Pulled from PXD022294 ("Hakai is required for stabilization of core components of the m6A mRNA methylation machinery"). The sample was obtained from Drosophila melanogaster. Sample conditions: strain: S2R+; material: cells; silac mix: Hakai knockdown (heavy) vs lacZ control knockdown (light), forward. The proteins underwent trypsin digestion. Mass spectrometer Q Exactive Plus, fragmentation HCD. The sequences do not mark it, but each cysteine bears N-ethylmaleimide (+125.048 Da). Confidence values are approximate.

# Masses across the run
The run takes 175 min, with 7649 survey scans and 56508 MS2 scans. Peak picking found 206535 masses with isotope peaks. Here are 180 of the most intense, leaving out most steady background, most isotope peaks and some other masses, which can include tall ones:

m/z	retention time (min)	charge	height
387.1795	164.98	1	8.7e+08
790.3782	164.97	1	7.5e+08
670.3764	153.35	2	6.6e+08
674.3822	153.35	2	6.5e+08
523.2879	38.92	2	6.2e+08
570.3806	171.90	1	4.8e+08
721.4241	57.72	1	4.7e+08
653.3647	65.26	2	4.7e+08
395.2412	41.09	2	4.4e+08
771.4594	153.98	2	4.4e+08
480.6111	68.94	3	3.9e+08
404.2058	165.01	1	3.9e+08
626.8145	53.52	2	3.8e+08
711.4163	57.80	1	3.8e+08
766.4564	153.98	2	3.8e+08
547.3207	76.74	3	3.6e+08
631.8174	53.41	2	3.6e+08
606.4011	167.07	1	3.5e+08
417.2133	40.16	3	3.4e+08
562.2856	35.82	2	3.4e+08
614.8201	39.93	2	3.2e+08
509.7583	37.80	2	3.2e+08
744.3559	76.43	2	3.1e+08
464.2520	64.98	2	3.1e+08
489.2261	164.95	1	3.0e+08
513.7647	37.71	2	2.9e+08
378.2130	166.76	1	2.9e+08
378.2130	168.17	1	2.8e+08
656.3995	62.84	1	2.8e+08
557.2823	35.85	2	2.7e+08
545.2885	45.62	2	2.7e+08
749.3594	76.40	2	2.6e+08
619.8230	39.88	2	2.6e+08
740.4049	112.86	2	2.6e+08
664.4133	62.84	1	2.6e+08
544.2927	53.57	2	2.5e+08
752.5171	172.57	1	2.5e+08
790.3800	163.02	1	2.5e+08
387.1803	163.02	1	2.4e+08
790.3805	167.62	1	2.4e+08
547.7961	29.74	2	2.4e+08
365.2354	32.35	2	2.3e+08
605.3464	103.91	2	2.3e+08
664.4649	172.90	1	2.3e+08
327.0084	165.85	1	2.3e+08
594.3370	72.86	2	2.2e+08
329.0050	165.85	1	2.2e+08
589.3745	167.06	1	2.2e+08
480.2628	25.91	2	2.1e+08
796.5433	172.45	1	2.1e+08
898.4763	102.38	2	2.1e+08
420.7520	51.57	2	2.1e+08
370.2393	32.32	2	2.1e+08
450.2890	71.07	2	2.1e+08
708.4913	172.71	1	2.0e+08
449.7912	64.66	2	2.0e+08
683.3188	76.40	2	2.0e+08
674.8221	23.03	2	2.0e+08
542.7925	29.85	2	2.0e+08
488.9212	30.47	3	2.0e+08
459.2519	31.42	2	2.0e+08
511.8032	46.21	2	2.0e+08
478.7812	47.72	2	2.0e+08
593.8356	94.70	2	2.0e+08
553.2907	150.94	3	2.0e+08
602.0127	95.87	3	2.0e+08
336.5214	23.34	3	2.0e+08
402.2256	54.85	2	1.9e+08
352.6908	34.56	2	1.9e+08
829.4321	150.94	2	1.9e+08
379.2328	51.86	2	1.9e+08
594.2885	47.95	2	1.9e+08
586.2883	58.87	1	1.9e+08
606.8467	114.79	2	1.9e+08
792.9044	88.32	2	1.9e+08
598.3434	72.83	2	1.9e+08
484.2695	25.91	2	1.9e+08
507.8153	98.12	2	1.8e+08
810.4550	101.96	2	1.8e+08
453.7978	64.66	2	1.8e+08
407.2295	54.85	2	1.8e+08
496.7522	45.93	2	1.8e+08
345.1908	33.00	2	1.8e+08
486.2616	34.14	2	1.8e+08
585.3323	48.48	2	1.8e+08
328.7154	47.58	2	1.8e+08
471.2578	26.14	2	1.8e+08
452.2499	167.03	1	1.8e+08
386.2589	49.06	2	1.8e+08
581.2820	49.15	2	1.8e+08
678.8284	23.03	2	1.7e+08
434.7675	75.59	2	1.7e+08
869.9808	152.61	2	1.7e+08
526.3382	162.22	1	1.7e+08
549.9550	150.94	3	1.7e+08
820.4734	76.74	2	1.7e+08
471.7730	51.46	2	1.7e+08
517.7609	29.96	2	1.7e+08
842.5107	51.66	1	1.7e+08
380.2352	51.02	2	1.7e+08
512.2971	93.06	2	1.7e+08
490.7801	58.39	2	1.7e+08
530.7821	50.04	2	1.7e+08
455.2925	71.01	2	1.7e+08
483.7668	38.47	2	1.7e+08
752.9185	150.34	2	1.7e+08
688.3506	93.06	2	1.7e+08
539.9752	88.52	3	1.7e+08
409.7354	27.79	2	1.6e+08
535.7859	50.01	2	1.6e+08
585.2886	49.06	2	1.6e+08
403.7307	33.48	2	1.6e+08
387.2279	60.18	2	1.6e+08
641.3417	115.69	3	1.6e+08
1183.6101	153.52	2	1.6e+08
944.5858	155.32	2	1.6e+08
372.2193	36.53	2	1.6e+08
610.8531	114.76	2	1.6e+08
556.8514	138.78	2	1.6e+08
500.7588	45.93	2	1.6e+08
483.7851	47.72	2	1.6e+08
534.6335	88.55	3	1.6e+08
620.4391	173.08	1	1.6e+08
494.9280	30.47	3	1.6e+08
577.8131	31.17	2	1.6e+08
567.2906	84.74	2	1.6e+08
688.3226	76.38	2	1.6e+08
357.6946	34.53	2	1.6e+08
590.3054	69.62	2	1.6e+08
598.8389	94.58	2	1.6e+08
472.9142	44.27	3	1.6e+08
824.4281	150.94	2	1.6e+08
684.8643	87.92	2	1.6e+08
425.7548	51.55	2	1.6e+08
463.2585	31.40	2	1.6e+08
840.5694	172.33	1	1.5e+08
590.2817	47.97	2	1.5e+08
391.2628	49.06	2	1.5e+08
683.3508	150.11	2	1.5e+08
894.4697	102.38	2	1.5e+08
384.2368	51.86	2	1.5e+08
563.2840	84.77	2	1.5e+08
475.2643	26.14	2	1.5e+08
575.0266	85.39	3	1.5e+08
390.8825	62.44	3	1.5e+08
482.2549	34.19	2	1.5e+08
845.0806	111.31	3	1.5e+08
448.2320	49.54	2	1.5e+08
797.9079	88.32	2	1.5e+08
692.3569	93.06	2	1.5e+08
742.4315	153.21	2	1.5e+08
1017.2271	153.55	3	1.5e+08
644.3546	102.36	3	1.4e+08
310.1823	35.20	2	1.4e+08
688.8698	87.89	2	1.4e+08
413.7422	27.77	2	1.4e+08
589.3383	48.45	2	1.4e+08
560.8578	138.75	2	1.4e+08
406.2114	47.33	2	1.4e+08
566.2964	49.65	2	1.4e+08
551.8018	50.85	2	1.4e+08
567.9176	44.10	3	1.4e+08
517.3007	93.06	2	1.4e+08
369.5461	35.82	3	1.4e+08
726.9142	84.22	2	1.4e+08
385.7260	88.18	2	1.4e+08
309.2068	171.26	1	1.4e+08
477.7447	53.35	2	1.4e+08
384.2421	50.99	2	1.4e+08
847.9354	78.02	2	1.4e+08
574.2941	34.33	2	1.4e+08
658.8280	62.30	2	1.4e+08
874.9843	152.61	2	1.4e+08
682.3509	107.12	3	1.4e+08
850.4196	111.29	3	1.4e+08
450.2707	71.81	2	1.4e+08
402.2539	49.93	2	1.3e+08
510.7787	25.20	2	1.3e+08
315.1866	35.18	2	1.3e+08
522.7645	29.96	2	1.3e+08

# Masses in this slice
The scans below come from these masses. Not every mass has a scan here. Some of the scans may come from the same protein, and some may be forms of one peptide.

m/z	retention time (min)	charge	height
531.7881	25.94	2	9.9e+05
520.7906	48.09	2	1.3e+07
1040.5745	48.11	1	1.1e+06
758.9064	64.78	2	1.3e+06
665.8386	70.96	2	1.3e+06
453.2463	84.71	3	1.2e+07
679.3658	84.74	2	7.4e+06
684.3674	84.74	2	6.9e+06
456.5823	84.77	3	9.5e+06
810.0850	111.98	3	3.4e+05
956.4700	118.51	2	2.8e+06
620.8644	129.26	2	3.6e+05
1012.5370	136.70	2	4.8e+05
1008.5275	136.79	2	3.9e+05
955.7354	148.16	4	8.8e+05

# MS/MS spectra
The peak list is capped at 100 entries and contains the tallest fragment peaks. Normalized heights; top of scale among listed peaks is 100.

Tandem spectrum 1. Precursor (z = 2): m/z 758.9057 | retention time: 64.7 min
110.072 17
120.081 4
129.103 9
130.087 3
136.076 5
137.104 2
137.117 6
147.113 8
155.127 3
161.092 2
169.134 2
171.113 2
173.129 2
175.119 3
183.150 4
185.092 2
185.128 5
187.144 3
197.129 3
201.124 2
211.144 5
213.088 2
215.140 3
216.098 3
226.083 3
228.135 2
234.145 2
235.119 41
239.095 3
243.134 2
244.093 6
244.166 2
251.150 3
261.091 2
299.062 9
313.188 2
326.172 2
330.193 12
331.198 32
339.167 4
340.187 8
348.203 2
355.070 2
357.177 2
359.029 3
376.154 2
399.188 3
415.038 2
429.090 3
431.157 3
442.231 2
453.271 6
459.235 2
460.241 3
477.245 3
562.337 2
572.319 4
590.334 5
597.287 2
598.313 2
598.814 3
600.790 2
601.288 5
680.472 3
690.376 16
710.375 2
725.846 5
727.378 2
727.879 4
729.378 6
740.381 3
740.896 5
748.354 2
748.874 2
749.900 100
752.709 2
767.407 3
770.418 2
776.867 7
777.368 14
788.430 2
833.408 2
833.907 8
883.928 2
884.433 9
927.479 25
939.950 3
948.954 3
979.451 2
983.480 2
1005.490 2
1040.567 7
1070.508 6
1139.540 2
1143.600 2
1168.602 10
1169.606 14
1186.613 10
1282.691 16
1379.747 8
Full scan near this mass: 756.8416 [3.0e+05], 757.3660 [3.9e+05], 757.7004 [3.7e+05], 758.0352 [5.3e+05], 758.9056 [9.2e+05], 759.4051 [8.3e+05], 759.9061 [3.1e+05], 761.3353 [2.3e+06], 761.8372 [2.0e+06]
Fragment matches: {"147.113": "y1 +K", "234.145": "y2 +S", "331.198": "y3 +P", "460.241": "y4 +E", "729.378": "y7 +PTA", "927.479": "y9 +PT", "1040.567": "y10 +L", "1169.606": "y11 +E", "1282.691": "y12 +L", "1379.747": "y13 +P", "690.376": "y13++", "235.119": "b2 +HP", "348.203": "b3 +L", "477.245": "b4 +E", "590.334": "b5 +L", "788.430": "b7 +PT", "1186.613": "b11", "129.103": "y1-H2O", "130.087": "y1-NH3", "313.188": "y3-H2O", "442.231": "y4-H2O", "330.193": "b3-H2O", "459.235": "b4-H2O", "572.319": "b5-H2O", "770.418": "b7-H2O", "1168.602": "b11-H2O", "562.337": "a5", "749.900": "parent-H2O++", "183.150": "PL-CO internal", "185.092": "PS internal", "211.144": "PL internal", "215.140": "LE-CO internal", "243.134": "LE internal", "340.187": "PLE internal", "399.188": "PTAE internal", "453.271": "PLEL internal", "597.287": "PTPTAE internal", "110.072": "immonium H"}
Proposed peptide: HPLELPTPTAEPSK (confidence 0.99)
Protein: Transcription factor kayak, isoforms A/B/F (kay, P21525)

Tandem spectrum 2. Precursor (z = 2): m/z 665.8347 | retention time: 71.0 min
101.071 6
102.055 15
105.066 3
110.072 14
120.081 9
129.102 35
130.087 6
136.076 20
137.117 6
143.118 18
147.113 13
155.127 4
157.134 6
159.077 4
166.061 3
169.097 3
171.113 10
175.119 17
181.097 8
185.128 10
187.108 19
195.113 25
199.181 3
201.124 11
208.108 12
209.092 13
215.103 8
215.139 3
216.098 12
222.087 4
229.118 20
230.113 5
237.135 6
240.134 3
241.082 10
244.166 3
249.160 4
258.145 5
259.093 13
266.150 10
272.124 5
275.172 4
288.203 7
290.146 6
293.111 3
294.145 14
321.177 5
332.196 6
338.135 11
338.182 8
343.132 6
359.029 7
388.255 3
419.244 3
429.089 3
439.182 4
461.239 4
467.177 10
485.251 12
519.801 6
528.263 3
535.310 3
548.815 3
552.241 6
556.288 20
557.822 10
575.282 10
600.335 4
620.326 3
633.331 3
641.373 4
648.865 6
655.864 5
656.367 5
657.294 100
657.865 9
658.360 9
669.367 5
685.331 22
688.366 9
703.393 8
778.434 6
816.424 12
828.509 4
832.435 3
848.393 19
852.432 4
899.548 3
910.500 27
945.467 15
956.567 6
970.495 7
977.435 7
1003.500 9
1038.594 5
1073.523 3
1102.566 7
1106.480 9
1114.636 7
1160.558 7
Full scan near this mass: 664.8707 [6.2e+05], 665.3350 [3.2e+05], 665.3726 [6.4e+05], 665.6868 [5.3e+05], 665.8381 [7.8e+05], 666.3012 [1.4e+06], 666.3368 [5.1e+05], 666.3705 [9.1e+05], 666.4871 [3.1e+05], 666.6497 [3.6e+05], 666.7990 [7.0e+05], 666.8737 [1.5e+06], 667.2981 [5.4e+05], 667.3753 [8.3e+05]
Fragment matches: {"185.128": "y1 +R(+10.01)", "332.196": "y2 +F", "461.239": "y3 +E", "575.282": "y4 +N", "688.366": "y5 +L", "816.424": "y6 +Q", "945.467": "y7 +E", "1073.523": "y8 +Q", "1160.558": "y9 +S", "171.113": "b2 +GI", "258.145": "b3 +S", "528.263": "y8-H2O++", "240.134": "b3-H2O", "143.118": "a2", "101.071": "immonium Q", "102.055": "immonium E", "120.081": "immonium F"}
Proposed peptide: GISQEQLNEFR(+10.01) (confidence 0.90)
Protein: Alpha-actinin, sarcomeric (Actn, P18091)

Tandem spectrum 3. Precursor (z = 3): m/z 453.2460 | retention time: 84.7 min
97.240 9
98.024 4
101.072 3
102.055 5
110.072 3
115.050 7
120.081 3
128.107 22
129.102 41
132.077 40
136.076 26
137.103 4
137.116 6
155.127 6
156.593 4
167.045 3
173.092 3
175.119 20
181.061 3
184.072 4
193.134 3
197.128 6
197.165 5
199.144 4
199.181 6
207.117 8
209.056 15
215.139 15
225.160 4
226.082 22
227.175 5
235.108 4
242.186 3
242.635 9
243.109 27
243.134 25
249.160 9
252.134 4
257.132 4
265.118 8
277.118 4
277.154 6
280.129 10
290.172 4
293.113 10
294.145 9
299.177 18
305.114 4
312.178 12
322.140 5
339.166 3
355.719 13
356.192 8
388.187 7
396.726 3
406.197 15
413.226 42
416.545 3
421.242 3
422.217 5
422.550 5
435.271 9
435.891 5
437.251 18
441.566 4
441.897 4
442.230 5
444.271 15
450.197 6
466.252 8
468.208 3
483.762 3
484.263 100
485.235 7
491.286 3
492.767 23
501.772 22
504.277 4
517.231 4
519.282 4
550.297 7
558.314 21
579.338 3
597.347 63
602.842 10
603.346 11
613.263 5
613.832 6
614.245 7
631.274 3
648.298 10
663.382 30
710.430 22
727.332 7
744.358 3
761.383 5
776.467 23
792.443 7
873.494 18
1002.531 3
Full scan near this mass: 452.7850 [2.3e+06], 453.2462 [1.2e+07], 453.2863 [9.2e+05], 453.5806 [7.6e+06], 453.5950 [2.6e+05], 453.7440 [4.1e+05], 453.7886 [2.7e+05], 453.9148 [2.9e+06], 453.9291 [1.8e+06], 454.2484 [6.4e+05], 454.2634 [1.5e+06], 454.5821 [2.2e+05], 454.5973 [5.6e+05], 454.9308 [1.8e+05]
Fragment matches: {"175.119": "y1 +R", "312.178": "y2 +H", "156.593": "y2++", "413.226": "y3 +T", "207.117": "y3++", "484.263": "y4 +A", "242.635": "y4++", "597.347": "y5 +L", "299.177": "y5++", "710.430": "y6 +L", "355.719": "y6++", "873.494": "y7 +Y", "437.251": "y7++", "1002.531": "y8 +E", "501.772": "y8++", "558.314": "y9++ +L", "243.109": "b2 +NQ", "356.192": "b3 +L", "485.235": "b4 +E", "648.298": "b5 +Y", "761.383": "b6 +L", "466.252": "y4-H2O", "579.338": "y5-H2O", "290.172": "y5-H2O++", "492.767": "y8-H2O++", "613.832": "y10-NH3++", "226.082": "b2-NH3", "339.166": "b3-NH3", "468.208": "b4-NH3", "631.274": "b5-NH3", "744.358": "b6-NH3", "173.092": "AT internal", "199.181": "LL-CO internal", "215.139": "LE-CO internal", "227.175": "LL internal", "243.134": "LE internal", "249.160": "YL-CO internal", "265.118": "EY-CO internal", "277.154": "YL internal", "293.113": "EY internal", "388.187": "LEY-H2O internal", "406.197": "LEY internal", "519.282": "LEYL internal", "101.072": "immonium Q", "102.055": "immonium E", "110.072": "immonium H", "136.076": "immonium Y"}
Proposed peptide: NQLEYLLATHR (confidence 0.99)
Protein: Transcription factor kayak, isoforms A/B/F (kay, P21525)
Another precursor seems to contribute: KLIDFLR [z=2] - b2 242.186, y3 435.271, y4 550.297, y5 663.382, y6 776.467

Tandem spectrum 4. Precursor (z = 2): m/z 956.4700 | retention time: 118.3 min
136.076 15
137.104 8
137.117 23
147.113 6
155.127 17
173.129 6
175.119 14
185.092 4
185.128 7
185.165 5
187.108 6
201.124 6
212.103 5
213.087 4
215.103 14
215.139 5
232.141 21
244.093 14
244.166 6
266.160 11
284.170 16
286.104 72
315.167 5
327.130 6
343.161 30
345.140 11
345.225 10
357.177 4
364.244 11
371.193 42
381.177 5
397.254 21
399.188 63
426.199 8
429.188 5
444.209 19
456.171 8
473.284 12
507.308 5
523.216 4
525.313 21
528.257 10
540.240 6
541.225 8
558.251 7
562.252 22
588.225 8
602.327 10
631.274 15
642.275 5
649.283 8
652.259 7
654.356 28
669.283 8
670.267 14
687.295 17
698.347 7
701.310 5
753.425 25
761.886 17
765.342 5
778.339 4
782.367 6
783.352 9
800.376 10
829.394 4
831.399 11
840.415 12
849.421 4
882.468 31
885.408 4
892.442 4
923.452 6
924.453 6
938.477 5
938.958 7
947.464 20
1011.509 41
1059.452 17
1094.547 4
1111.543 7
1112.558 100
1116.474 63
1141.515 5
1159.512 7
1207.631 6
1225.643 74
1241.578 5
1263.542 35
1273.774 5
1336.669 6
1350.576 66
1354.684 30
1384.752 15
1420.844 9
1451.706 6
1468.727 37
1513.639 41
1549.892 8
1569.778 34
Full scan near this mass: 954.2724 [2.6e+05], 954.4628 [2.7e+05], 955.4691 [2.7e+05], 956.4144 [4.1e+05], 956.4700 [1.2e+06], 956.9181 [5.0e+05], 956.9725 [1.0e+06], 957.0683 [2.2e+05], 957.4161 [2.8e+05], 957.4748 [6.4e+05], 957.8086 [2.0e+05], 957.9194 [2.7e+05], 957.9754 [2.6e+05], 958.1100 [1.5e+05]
Fragment matches: {"155.127": "y1 +K(+8.01)", "284.170": "y2 +E", "397.254": "y3 +L", "525.313": "y4 +Q", "654.356": "y5 +E", "753.425": "y6 +V", "882.468": "y7 +E", "1011.509": "y8 +E", "1112.558": "y9 +T", "1225.643": "y10 +L", "1354.684": "y11 +E", "1468.727": "y12 +N", "1569.778": "y13 +T", "849.421": "y14++ +Q", "215.103": "b2 +VD", "343.161": "b3 +Q", "444.209": "b4 +T", "558.251": "b5 +N", "687.295": "b6 +E", "800.376": "b7 +L", "1159.512": "b10 +TEE", "137.117": "y1-H2O", "266.160": "y2-H2O", "1094.547": "y9-H2O", "1207.631": "y10-H2O", "1336.669": "y11-H2O", "1451.706": "y12-NH3", "840.415": "y14-H2O++", "426.199": "b4-H2O", "540.240": "b5-H2O", "541.225": "b5-NH3", "669.283": "b6-H2O", "670.267": "b6-NH3", "782.367": "b7-H2O", "783.352": "b7-NH3", "187.108": "a2", "315.167": "a3", "947.464": "parent-H2O++", "215.139": "LT internal", "244.093": "DQ internal", "327.130": "DQT-H2O internal", "345.140": "DQT internal", "357.177": "NEL internal", "371.193": "EQL internal"}
Proposed peptide: VDQTNELTEEVEQLEK(+8.01) (confidence 0.99)
Protein: Transcription factor kayak, isoforms A/B/F (kay, P21525)

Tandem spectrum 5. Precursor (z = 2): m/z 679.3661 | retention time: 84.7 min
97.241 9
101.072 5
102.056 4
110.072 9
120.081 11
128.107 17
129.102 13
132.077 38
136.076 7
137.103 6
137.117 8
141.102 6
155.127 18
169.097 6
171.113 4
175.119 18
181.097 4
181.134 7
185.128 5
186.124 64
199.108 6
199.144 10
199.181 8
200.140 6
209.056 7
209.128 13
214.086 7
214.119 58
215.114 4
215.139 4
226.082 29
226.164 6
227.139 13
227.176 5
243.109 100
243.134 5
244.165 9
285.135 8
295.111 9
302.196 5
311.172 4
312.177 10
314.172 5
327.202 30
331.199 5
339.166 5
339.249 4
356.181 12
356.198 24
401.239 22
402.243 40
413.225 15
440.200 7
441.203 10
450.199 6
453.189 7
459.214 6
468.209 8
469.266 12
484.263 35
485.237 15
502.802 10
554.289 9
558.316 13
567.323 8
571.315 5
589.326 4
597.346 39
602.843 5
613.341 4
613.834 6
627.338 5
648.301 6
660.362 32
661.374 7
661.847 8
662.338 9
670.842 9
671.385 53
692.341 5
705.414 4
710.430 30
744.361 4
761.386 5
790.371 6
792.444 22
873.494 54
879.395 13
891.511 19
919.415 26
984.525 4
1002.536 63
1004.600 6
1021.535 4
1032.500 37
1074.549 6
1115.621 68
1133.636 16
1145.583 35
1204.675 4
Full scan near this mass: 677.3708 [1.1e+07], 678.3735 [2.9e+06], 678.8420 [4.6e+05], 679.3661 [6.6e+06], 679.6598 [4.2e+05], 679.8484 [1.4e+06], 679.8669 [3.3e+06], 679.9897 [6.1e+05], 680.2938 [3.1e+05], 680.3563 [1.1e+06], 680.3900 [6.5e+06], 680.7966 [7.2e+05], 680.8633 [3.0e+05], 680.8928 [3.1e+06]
Same neutral mass as scan 3, at another charge and at about the same time. The peaks in common include scan 3's y2, y3, y4, y5, y6, y7, y8 and y9++.
Fragment matches: {"175.119": "y1 +R", "312.177": "y2 +H", "413.225": "y3 +T", "484.263": "y4 +A", "597.346": "y5 +L", "710.430": "y6 +L", "873.494": "y7 +Y", "1002.536": "y8 +E", "1115.621": "y9 +L", "558.316": "y9++", "243.109": "b2 +NQ", "485.237": "b4 +LE", "648.301": "b5 +Y", "761.386": "b6 +L", "984.525": "y8-H2O", "613.341": "y10-H2O++", "613.834": "y10-NH3++", "226.082": "b2-NH3", "339.166": "b3-NH3", "468.209": "b4-NH3", "744.361": "b6-NH3", "215.114": "a2", "101.072": "immonium Q", "102.056": "immonium E", "110.072": "immonium H", "136.076": "immonium Y"}
Proposed peptide: NQLEYLLATHR (confidence 0.99)
Protein: Transcription factor kayak, isoforms A/B/F (kay, P21525)

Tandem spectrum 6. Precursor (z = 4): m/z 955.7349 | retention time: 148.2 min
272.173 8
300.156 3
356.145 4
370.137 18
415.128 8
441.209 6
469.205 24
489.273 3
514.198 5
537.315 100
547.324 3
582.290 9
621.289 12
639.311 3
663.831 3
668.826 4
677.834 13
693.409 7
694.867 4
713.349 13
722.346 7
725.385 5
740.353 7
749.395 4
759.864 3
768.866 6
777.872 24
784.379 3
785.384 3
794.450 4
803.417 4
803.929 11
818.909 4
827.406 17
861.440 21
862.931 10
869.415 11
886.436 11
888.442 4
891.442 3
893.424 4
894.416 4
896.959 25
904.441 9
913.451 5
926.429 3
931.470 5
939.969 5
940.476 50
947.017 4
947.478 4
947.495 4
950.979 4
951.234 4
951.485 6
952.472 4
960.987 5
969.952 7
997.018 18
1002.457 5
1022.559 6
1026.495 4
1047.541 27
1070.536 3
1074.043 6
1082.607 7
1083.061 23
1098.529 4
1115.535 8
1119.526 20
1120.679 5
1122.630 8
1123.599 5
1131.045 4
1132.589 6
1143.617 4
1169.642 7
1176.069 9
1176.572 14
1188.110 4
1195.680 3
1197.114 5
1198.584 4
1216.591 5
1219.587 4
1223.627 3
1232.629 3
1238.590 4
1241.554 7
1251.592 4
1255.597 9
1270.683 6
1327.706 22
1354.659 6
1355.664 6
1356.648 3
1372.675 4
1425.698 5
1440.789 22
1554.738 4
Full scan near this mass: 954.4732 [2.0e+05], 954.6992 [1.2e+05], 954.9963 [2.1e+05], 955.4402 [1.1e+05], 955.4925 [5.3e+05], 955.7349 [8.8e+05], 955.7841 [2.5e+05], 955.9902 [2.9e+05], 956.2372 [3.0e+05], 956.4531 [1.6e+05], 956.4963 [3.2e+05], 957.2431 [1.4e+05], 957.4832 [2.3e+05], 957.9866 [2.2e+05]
Fragment matches: -
Proposed peptide: no reliable match

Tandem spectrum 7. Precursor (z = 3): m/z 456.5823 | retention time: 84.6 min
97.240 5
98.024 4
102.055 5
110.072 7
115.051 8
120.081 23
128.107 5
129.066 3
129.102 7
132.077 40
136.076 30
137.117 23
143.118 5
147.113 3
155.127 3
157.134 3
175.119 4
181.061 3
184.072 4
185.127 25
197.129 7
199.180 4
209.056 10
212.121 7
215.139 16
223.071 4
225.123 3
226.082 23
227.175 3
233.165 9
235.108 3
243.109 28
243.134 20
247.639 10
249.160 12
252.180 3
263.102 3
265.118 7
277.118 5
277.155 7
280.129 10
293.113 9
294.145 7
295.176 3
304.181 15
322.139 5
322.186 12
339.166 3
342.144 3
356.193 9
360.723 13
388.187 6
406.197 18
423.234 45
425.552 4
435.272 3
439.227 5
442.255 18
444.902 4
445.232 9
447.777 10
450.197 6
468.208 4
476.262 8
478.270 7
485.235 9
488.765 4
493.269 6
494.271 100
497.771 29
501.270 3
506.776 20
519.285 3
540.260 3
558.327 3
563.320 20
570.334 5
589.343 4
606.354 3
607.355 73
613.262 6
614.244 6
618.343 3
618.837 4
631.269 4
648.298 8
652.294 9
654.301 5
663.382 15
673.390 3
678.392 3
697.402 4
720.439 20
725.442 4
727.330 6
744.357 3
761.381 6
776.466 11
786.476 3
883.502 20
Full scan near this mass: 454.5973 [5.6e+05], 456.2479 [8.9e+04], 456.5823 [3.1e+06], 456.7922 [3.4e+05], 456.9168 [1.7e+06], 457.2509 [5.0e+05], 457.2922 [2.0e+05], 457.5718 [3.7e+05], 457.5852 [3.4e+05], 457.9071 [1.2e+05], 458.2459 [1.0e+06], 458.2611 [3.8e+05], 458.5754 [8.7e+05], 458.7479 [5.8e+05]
Relative to scan 5, this peptide measures about 10.01 Da heavier. Recurring here: that scan's b2, b4, b5 and b6. Moved by the same mass: that scan's y1 to 185.127, y2 to 322.186, y3 to 423.234, y4 to 494.271, y5 to 607.355.
Fragment matches: {"185.127": "y1 +R(+10.01)", "322.186": "y2 +H", "423.234": "y3 +T", "212.121": "y3++", "494.271": "y4 +A", "247.639": "y4++", "607.355": "y5 +L", "304.181": "y5++", "720.439": "y6 +L", "360.723": "y6++", "883.502": "y7 +Y", "442.255": "y7++", "506.776": "y8++ +E", "563.320": "y9++ +L", "243.109": "b2 +NQ", "356.193": "b3 +L", "485.235": "b4 +E", "648.298": "b5 +Y", "761.381": "b6 +L", "476.262": "y4-H2O", "589.343": "y5-H2O", "295.176": "y5-H2O++", "497.771": "y8-H2O++", "618.343": "y10-H2O++", "618.837": "y10-NH3++", "226.082": "b2-NH3", "339.166": "b3-NH3", "468.208": "b4-NH3", "631.269": "b5-NH3", "744.357": "b6-NH3", "199.180": "LL-CO internal", "215.139": "LE-CO internal", "225.123": "LE-H2O internal", "227.175": "LL internal", "243.134": "LE internal", "249.160": "YL-CO internal", "265.118": "EY-CO internal", "277.155": "YL internal", "293.113": "EY internal", "388.187": "LEY-H2O internal", "406.197": "LEY internal", "519.285": "LEYL internal", "102.055": "immonium E", "110.072": "immonium H", "136.076": "immonium Y"}
Proposed peptide: NQLEYLLATHR(+10.01) (confidence 0.99)
Protein: Transcription factor kayak, isoforms A/B/F (kay, P21525)

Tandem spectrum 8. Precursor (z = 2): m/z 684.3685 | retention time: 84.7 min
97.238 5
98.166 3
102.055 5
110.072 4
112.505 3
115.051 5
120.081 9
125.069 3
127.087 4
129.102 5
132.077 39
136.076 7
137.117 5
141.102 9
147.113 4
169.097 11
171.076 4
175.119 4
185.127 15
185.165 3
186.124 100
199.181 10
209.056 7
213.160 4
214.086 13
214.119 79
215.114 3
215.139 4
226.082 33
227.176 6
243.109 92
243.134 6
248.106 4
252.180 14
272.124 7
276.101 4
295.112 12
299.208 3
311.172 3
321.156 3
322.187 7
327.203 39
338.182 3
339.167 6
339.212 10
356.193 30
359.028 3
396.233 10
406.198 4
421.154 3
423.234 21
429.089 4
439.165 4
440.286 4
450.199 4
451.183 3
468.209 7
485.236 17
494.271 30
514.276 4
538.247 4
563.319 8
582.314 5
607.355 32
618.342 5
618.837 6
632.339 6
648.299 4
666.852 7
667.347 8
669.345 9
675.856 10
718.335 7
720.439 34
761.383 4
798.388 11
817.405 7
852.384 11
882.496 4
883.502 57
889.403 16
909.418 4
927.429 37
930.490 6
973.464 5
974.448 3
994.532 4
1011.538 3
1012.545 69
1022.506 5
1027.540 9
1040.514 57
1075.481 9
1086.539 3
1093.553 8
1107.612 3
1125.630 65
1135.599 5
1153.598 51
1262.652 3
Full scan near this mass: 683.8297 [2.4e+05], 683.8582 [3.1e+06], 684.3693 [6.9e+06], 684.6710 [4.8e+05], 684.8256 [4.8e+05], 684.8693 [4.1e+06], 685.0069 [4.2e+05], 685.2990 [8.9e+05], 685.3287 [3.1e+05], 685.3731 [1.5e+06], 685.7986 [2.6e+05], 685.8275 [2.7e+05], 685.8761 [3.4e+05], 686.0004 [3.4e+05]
The same neutral mass as scan 7, at another charge and at about the same time. Recurring here: scan 7's y1, y2, y3, y4, y5, y6, y7 and y9++.
Fragment matches: {"185.127": "y1 +R(+10.01)", "322.187": "y2 +H", "423.234": "y3 +T", "494.271": "y4 +A", "607.355": "y5 +L", "720.439": "y6 +L", "883.502": "y7 +Y", "1012.545": "y8 +E", "1125.630": "y9 +L", "563.319": "y9++", "243.109": "b2 +NQ", "356.193": "b3 +L", "485.236": "b4 +E", "648.299": "b5 +Y", "761.383": "b6 +L", "994.532": "y8-H2O", "1107.612": "y9-H2O", "618.342": "y10-H2O++", "618.837": "y10-NH3++", "226.082": "b2-NH3", "338.182": "b3-H2O", "339.167": "b3-NH3", "468.209": "b4-NH3", "215.114": "a2", "675.856": "parent-NH3++", "199.181": "LL-CO internal", "215.139": "LE-CO internal", "227.176": "LL internal", "243.134": "LE internal", "406.198": "LEY internal", "102.055": "immonium E", "110.072": "immonium H", "136.076": "immonium Y"}
Proposed peptide: NQLEYLLATHR(+10.01) (confidence 0.99)
Protein: Transcription factor kayak, isoforms A/B/F (kay, P21525)

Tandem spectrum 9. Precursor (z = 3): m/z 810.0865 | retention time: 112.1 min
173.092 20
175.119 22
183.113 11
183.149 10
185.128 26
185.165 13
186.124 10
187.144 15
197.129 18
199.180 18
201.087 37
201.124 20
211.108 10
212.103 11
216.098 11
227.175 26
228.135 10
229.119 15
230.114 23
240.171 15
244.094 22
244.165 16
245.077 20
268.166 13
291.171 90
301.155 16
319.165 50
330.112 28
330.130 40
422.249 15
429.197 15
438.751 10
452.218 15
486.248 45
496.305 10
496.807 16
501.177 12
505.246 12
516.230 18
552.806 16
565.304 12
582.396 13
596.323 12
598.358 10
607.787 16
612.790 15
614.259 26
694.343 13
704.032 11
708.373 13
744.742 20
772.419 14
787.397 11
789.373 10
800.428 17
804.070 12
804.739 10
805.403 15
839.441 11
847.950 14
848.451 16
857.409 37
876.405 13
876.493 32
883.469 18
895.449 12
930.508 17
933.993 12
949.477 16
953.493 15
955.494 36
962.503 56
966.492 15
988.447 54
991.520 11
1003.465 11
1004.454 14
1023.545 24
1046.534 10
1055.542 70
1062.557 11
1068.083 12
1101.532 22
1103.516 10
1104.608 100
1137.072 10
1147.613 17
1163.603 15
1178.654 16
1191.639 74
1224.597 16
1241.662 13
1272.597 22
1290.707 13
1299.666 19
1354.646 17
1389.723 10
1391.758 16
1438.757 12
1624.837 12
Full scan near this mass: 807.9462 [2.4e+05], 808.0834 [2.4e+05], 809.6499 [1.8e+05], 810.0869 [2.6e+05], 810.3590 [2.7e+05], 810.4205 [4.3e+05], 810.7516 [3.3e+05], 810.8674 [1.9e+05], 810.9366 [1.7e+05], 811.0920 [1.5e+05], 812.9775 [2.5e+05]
Fragment matches: -
Proposed peptide: unknown

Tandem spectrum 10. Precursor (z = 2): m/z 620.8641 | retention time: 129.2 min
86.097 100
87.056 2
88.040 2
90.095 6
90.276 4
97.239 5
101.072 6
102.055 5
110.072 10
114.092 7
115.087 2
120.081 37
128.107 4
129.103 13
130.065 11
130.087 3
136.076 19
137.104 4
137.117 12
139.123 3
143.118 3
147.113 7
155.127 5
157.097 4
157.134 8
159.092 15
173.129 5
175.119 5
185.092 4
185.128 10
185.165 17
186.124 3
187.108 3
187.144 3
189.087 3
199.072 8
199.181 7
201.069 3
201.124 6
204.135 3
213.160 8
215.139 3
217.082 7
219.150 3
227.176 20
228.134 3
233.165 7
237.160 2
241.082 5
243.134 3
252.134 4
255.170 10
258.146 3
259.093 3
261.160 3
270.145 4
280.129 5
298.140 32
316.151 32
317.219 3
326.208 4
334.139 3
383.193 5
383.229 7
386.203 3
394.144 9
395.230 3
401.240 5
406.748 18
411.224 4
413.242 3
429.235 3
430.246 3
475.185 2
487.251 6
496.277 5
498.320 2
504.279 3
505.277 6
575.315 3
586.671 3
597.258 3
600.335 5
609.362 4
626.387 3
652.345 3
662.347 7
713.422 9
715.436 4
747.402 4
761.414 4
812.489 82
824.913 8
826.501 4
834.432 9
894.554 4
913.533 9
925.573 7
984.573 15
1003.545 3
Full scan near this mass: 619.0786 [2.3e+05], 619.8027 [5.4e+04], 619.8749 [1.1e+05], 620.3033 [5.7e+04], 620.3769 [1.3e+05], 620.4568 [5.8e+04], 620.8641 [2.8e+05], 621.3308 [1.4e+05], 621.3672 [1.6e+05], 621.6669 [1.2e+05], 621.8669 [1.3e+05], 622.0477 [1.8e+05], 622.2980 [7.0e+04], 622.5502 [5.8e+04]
Fragment matches: {"147.113": "y1 +K", "204.135": "y2 +G", "317.219": "y3 +L", "715.436": "y7", "812.489": "y8 +P", "406.748": "y8++", "925.573": "y9 +I", "217.082": "b2 +ES", "316.151": "b3 +V", "429.235": "b4 +I", "129.103": "y1-H2O", "130.087": "y1-NH3", "186.124": "y2-H2O", "187.108": "y2-NH3", "199.072": "b2-H2O", "298.140": "b3-H2O", "411.224": "b4-H2O", "102.055": "a1", "189.087": "a2", "401.240": "a4", "383.193": "PGID internal", "496.277": "PGIDI internal", "609.362": "PGIDIL internal", "86.097": "immonium L/I", "88.040": "immonium D"}
Proposed peptide: ESVIPGIDILGK (confidence 0.99)
Protein: Solute carrier family 12 member 8 (EG:8D8.3, O46100)

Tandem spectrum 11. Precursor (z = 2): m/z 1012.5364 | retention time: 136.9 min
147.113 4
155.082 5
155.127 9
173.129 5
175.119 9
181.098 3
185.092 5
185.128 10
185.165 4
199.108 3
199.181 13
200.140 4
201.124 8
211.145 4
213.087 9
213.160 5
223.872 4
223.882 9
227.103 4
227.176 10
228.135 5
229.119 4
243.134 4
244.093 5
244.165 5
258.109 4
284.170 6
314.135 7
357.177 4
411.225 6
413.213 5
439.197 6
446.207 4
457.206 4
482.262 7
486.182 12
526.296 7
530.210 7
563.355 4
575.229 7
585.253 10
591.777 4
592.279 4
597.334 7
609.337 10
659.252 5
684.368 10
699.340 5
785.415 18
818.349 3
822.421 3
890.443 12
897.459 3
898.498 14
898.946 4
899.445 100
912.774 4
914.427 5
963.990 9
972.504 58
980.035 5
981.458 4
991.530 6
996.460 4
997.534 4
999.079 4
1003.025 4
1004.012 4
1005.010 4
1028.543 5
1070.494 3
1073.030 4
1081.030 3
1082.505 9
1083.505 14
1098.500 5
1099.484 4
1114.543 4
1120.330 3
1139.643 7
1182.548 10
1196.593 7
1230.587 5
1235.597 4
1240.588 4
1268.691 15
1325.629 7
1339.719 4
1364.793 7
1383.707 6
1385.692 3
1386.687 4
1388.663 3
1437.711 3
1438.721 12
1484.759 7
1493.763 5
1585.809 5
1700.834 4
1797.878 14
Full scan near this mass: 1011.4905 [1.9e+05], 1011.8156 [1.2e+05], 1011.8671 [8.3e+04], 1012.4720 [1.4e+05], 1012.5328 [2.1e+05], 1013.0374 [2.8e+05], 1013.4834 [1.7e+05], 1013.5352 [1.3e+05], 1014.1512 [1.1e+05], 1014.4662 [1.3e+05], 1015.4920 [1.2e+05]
Fragment matches: {"155.127": "y1 +K(+8.01)", "284.170": "y2 +E", "413.213": "y3 +E", "526.296": "y4 +L", "597.334": "y5 +A", "684.368": "y6 +S", "785.415": "y7 +T", "898.498": "y8 +L", "1139.643": "y10 +QL", "1268.691": "y11 +E", "1383.707": "y12 +D", "1484.759": "y13 +T", "1585.809": "y14 +T", "1700.834": "y15 +D", "1797.878": "y16 +P", "899.445": "y16++", "227.176": "b2 +LL", "890.443": "y16-H2O++", "996.460": "b9-NH3", "199.181": "a2", "1004.012": "parent-NH3++", "314.135": "PDT internal", "530.210": "PDTTD internal", "659.252": "PDTTDE internal"}
Proposed peptide: LLPDTTDEQLLTSALEEK(+8.01) (confidence 0.99)
Protein: 205 kDa microtubule-associated protein (Map205, P23226)

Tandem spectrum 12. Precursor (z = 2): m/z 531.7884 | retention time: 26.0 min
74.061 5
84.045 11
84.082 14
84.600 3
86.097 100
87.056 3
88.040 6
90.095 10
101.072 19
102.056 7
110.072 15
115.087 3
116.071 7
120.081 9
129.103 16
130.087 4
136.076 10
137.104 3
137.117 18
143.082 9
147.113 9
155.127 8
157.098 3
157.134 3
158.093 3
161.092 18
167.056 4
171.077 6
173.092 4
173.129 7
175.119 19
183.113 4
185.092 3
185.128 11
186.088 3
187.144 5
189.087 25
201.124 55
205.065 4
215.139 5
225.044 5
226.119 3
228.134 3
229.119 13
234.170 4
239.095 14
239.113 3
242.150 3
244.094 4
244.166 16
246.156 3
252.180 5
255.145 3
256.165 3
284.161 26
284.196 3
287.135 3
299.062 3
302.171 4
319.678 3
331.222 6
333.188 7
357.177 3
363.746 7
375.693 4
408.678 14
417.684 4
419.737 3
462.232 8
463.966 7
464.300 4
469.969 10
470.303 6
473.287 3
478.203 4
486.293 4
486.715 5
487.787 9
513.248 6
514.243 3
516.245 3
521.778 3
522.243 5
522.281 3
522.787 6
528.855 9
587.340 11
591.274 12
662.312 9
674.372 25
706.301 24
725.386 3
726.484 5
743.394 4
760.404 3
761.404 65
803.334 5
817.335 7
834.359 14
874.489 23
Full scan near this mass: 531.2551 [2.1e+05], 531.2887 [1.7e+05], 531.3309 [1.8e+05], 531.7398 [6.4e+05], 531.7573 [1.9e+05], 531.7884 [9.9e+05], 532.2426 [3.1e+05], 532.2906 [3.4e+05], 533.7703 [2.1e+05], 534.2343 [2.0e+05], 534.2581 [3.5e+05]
Fragment matches: {"185.128": "y1 +R(+10.01)", "284.196": "y2 +V", "486.293": "y4 +TT", "587.340": "y5 +T", "674.372": "y6 +S", "761.404": "y7 +S", "874.489": "y8 +I", "189.087": "b2 +ST", "302.171": "b3 +I", "743.394": "y7-H2O", "171.077": "b2-H2O", "284.161": "b3-H2O", "161.092": "a2", "522.787": "parent-H2O++", "74.061": "immonium T", "86.097": "immonium L/I"}
Proposed peptide: STISSTTTVR(+10.01) (confidence 0.99)
Protein: 205 kDa microtubule-associated protein (Map205, P23226)

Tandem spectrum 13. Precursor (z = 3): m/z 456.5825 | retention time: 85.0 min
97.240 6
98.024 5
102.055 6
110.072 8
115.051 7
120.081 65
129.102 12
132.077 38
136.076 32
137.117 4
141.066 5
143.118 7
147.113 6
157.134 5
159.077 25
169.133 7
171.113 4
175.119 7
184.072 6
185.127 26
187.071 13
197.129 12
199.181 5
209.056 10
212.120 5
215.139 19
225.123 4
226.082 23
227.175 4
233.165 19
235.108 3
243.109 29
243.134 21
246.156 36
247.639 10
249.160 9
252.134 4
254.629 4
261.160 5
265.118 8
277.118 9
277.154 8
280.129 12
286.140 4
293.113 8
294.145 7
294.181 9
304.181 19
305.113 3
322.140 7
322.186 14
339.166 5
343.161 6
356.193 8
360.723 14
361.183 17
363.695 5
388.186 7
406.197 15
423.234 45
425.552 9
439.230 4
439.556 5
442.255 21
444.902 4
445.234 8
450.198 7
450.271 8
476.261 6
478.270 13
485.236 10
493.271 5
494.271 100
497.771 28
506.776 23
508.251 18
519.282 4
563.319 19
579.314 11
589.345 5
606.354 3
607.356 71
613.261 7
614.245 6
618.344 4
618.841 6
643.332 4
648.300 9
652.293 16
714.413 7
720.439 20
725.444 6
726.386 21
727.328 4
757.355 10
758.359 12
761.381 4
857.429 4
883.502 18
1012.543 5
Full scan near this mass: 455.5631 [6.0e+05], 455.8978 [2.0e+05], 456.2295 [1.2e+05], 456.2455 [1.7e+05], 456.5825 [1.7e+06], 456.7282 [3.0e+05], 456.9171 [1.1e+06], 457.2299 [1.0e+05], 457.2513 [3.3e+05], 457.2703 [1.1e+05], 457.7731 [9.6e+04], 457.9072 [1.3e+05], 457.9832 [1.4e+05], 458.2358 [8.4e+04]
Same precursor as scan 7 and at about the same time. Recurring here: scan 7's y5, y5++, y6, y6++, y7, y7++, y8++ and y9++.
Fragment matches: {"185.127": "y1 +R(+10.01)", "322.186": "y2 +H", "423.234": "y3 +T", "212.120": "y3++", "494.271": "y4 +A", "247.639": "y4++", "607.356": "y5 +L", "304.181": "y5++", "720.439": "y6 +L", "360.723": "y6++", "883.502": "y7 +Y", "442.255": "y7++", "1012.543": "y8 +E", "506.776": "y8++", "563.319": "y9++ +L", "243.109": "b2 +NQ", "356.193": "b3 +L", "485.236": "b4 +E", "648.300": "b5 +Y", "761.381": "b6 +L", "476.261": "y4-H2O", "589.345": "y5-H2O", "497.771": "y8-H2O++", "618.344": "y10-H2O++", "226.082": "b2-NH3", "339.166": "b3-NH3", "199.181": "LL-CO internal", "215.139": "LE-CO internal", "225.123": "LE-H2O internal", "227.175": "LL internal", "243.134": "LE internal", "249.160": "YL-CO internal", "265.118": "EY-CO internal", "277.154": "YL internal", "293.113": "EY internal", "388.186": "LEY-H2O internal", "406.197": "LEY internal", "519.282": "LEYL internal", "102.055": "immonium E", "110.072": "immonium H", "136.076": "immonium Y", "618.841": "y10-H2O++ 13C"}
Proposed peptide: NQLEYLLATHR(+10.01) (confidence 0.99)
Protein: Transcription factor kayak, isoforms A/B/F (kay, P21525)

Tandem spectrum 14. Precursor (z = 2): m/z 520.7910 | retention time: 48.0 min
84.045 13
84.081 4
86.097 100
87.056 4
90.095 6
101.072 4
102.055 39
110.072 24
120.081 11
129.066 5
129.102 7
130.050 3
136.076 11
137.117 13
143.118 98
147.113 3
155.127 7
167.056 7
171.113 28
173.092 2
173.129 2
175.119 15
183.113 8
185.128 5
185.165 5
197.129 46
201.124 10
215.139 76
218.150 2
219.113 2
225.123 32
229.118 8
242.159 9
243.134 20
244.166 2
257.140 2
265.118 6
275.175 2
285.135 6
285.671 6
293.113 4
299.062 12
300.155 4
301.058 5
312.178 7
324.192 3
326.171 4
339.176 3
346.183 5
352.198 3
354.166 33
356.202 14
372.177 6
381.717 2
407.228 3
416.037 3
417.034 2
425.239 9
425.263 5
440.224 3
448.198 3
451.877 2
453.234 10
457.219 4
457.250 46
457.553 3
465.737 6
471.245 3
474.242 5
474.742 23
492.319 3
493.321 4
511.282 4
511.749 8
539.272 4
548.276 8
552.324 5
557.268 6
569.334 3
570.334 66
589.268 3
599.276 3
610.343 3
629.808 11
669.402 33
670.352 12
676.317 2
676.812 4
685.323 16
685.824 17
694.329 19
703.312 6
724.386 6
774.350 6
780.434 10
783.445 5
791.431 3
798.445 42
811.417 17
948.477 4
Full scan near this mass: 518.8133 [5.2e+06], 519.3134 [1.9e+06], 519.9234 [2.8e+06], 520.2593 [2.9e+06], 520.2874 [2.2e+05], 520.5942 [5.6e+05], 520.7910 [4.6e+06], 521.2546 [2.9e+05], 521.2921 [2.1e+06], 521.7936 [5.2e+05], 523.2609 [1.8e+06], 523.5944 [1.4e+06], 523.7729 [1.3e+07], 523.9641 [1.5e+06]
Fragment matches: {"155.127": "y1 +K(+8.01)", "242.159": "y2 +S", "356.202": "y3 +N", "457.250": "y4 +T", "570.334": "y5 +L", "285.671": "y5++", "669.402": "y6 +V", "798.445": "y7 +E", "243.134": "b2 +EI", "372.177": "b3 +E", "471.245": "b4 +V", "137.117": "y1-H2O", "339.176": "y3-NH3", "440.224": "y4-NH3", "552.324": "y5-H2O", "780.434": "y7-H2O", "225.123": "b2-H2O", "354.166": "b3-H2O", "453.234": "b4-H2O", "102.055": "a1", "215.139": "a2", "201.124": "EV-CO internal", "229.118": "EV internal", "84.045": "immonium E-H2O", "86.097": "immonium L/I", "87.056": "immonium N"}
Proposed peptide: EIEVLTNSK(+8.01) (confidence 0.99)
Protein: Transcription factor kayak, isoforms A/B/F (kay, P21525)

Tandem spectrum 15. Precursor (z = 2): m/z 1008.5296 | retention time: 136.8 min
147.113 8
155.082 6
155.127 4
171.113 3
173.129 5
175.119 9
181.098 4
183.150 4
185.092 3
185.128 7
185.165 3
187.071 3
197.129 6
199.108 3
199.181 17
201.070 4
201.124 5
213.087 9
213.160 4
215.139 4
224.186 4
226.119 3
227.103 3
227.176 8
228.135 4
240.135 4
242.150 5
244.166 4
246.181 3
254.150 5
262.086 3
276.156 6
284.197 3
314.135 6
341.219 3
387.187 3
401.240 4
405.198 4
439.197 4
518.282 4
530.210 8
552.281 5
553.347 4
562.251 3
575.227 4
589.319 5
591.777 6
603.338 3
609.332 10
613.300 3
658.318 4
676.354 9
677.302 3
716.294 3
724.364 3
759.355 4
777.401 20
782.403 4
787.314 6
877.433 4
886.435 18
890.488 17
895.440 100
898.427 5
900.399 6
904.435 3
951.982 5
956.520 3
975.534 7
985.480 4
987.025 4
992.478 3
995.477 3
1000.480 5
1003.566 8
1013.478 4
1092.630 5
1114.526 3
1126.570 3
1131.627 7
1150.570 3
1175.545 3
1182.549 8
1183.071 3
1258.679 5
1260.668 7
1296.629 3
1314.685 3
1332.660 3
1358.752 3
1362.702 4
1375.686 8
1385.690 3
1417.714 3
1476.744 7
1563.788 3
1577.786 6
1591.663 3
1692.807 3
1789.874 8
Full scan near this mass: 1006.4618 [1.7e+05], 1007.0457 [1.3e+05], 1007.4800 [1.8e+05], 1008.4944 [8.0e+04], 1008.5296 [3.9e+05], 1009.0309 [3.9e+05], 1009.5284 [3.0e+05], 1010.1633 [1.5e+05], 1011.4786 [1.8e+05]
Relative to scan 11, this peptide measures about 8.01 Da lighter. The peaks in common include that scan's b2. Moved by the same mass: that scan's y1 to 147.113, y2 to 276.156, y3 to 405.198, y4 to 518.282, y5 to 589.319.
Fragment matches: {"147.113": "y1 +K", "276.156": "y2 +E", "405.198": "y3 +E", "518.282": "y4 +L", "589.319": "y5 +A", "676.354": "y6 +S", "777.401": "y7 +T", "890.488": "y8 +L", "1003.566": "y9 +L", "1131.627": "y10 +Q", "1260.668": "y11 +E", "1375.686": "y12 +D", "1476.744": "y13 +T", "1577.786": "y14 +T", "1692.807": "y15 +D", "1789.874": "y16 +P", "895.440": "y16++", "951.982": "y17++ +L", "227.176": "b2 +LL", "1013.478": "b9", "1126.570": "b10 +L", "387.187": "y3-H2O", "886.435": "y16-H2O++", "995.477": "b9-H2O", "199.181": "a2", "985.480": "a9", "185.092": "PD-CO internal", "185.128": "AL internal", "197.129": "LT-H2O internal", "213.087": "PD internal", "215.139": "LT internal", "242.150": "QL internal", "314.135": "PDT internal", "530.210": "PDTTD internal"}
Proposed peptide: LLPDTTDEQLLTSALEEK (confidence 0.99)
Protein: 205 kDa microtubule-associated protein (Map205, P23226)

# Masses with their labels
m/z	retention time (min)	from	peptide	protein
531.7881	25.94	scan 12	STISSTTTVR(+10.01)	Map205
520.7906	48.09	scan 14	EIEVLTNSK(+8.01)	kay
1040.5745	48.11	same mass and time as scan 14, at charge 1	EIEVLTNSK(+8.01)	kay
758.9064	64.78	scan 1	HPLELPTPTAEPSK	kay
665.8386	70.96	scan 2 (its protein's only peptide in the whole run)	GISQEQLNEFR(+10.01)	Actn (rests on one peptide)
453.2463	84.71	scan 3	NQLEYLLATHR	kay
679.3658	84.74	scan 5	NQLEYLLATHR	kay
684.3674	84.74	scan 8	NQLEYLLATHR(+10.01)	kay
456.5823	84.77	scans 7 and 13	NQLEYLLATHR(+10.01)	kay
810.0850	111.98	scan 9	no label	-
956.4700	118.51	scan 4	VDQTNELTEEVEQLEK(+8.01)	kay
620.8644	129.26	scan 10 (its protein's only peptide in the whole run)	ESVIPGIDILGK	EG:8D8.3 (rests on one peptide)
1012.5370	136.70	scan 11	LLPDTTDEQLLTSALEEK(+8.01)	Map205
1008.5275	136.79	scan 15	LLPDTTDEQLLTSALEEK	Map205
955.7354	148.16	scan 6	no label	-

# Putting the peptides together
- Scans 1, 3, 4, 5, 7, 8, 13 and 14: 4 peptides of Transcription factor kayak, isoforms A/B/F (kay, P21525). These scans cover residues 440-455, 463-482 and 738-751 of its 755 residues.
- Scans 11, 12 and 15: 2 peptides of 205 kDa microtubule-associated protein (Map205, P23226). These scans cover residues 716-733 and 991-1000 of its 1185 residues.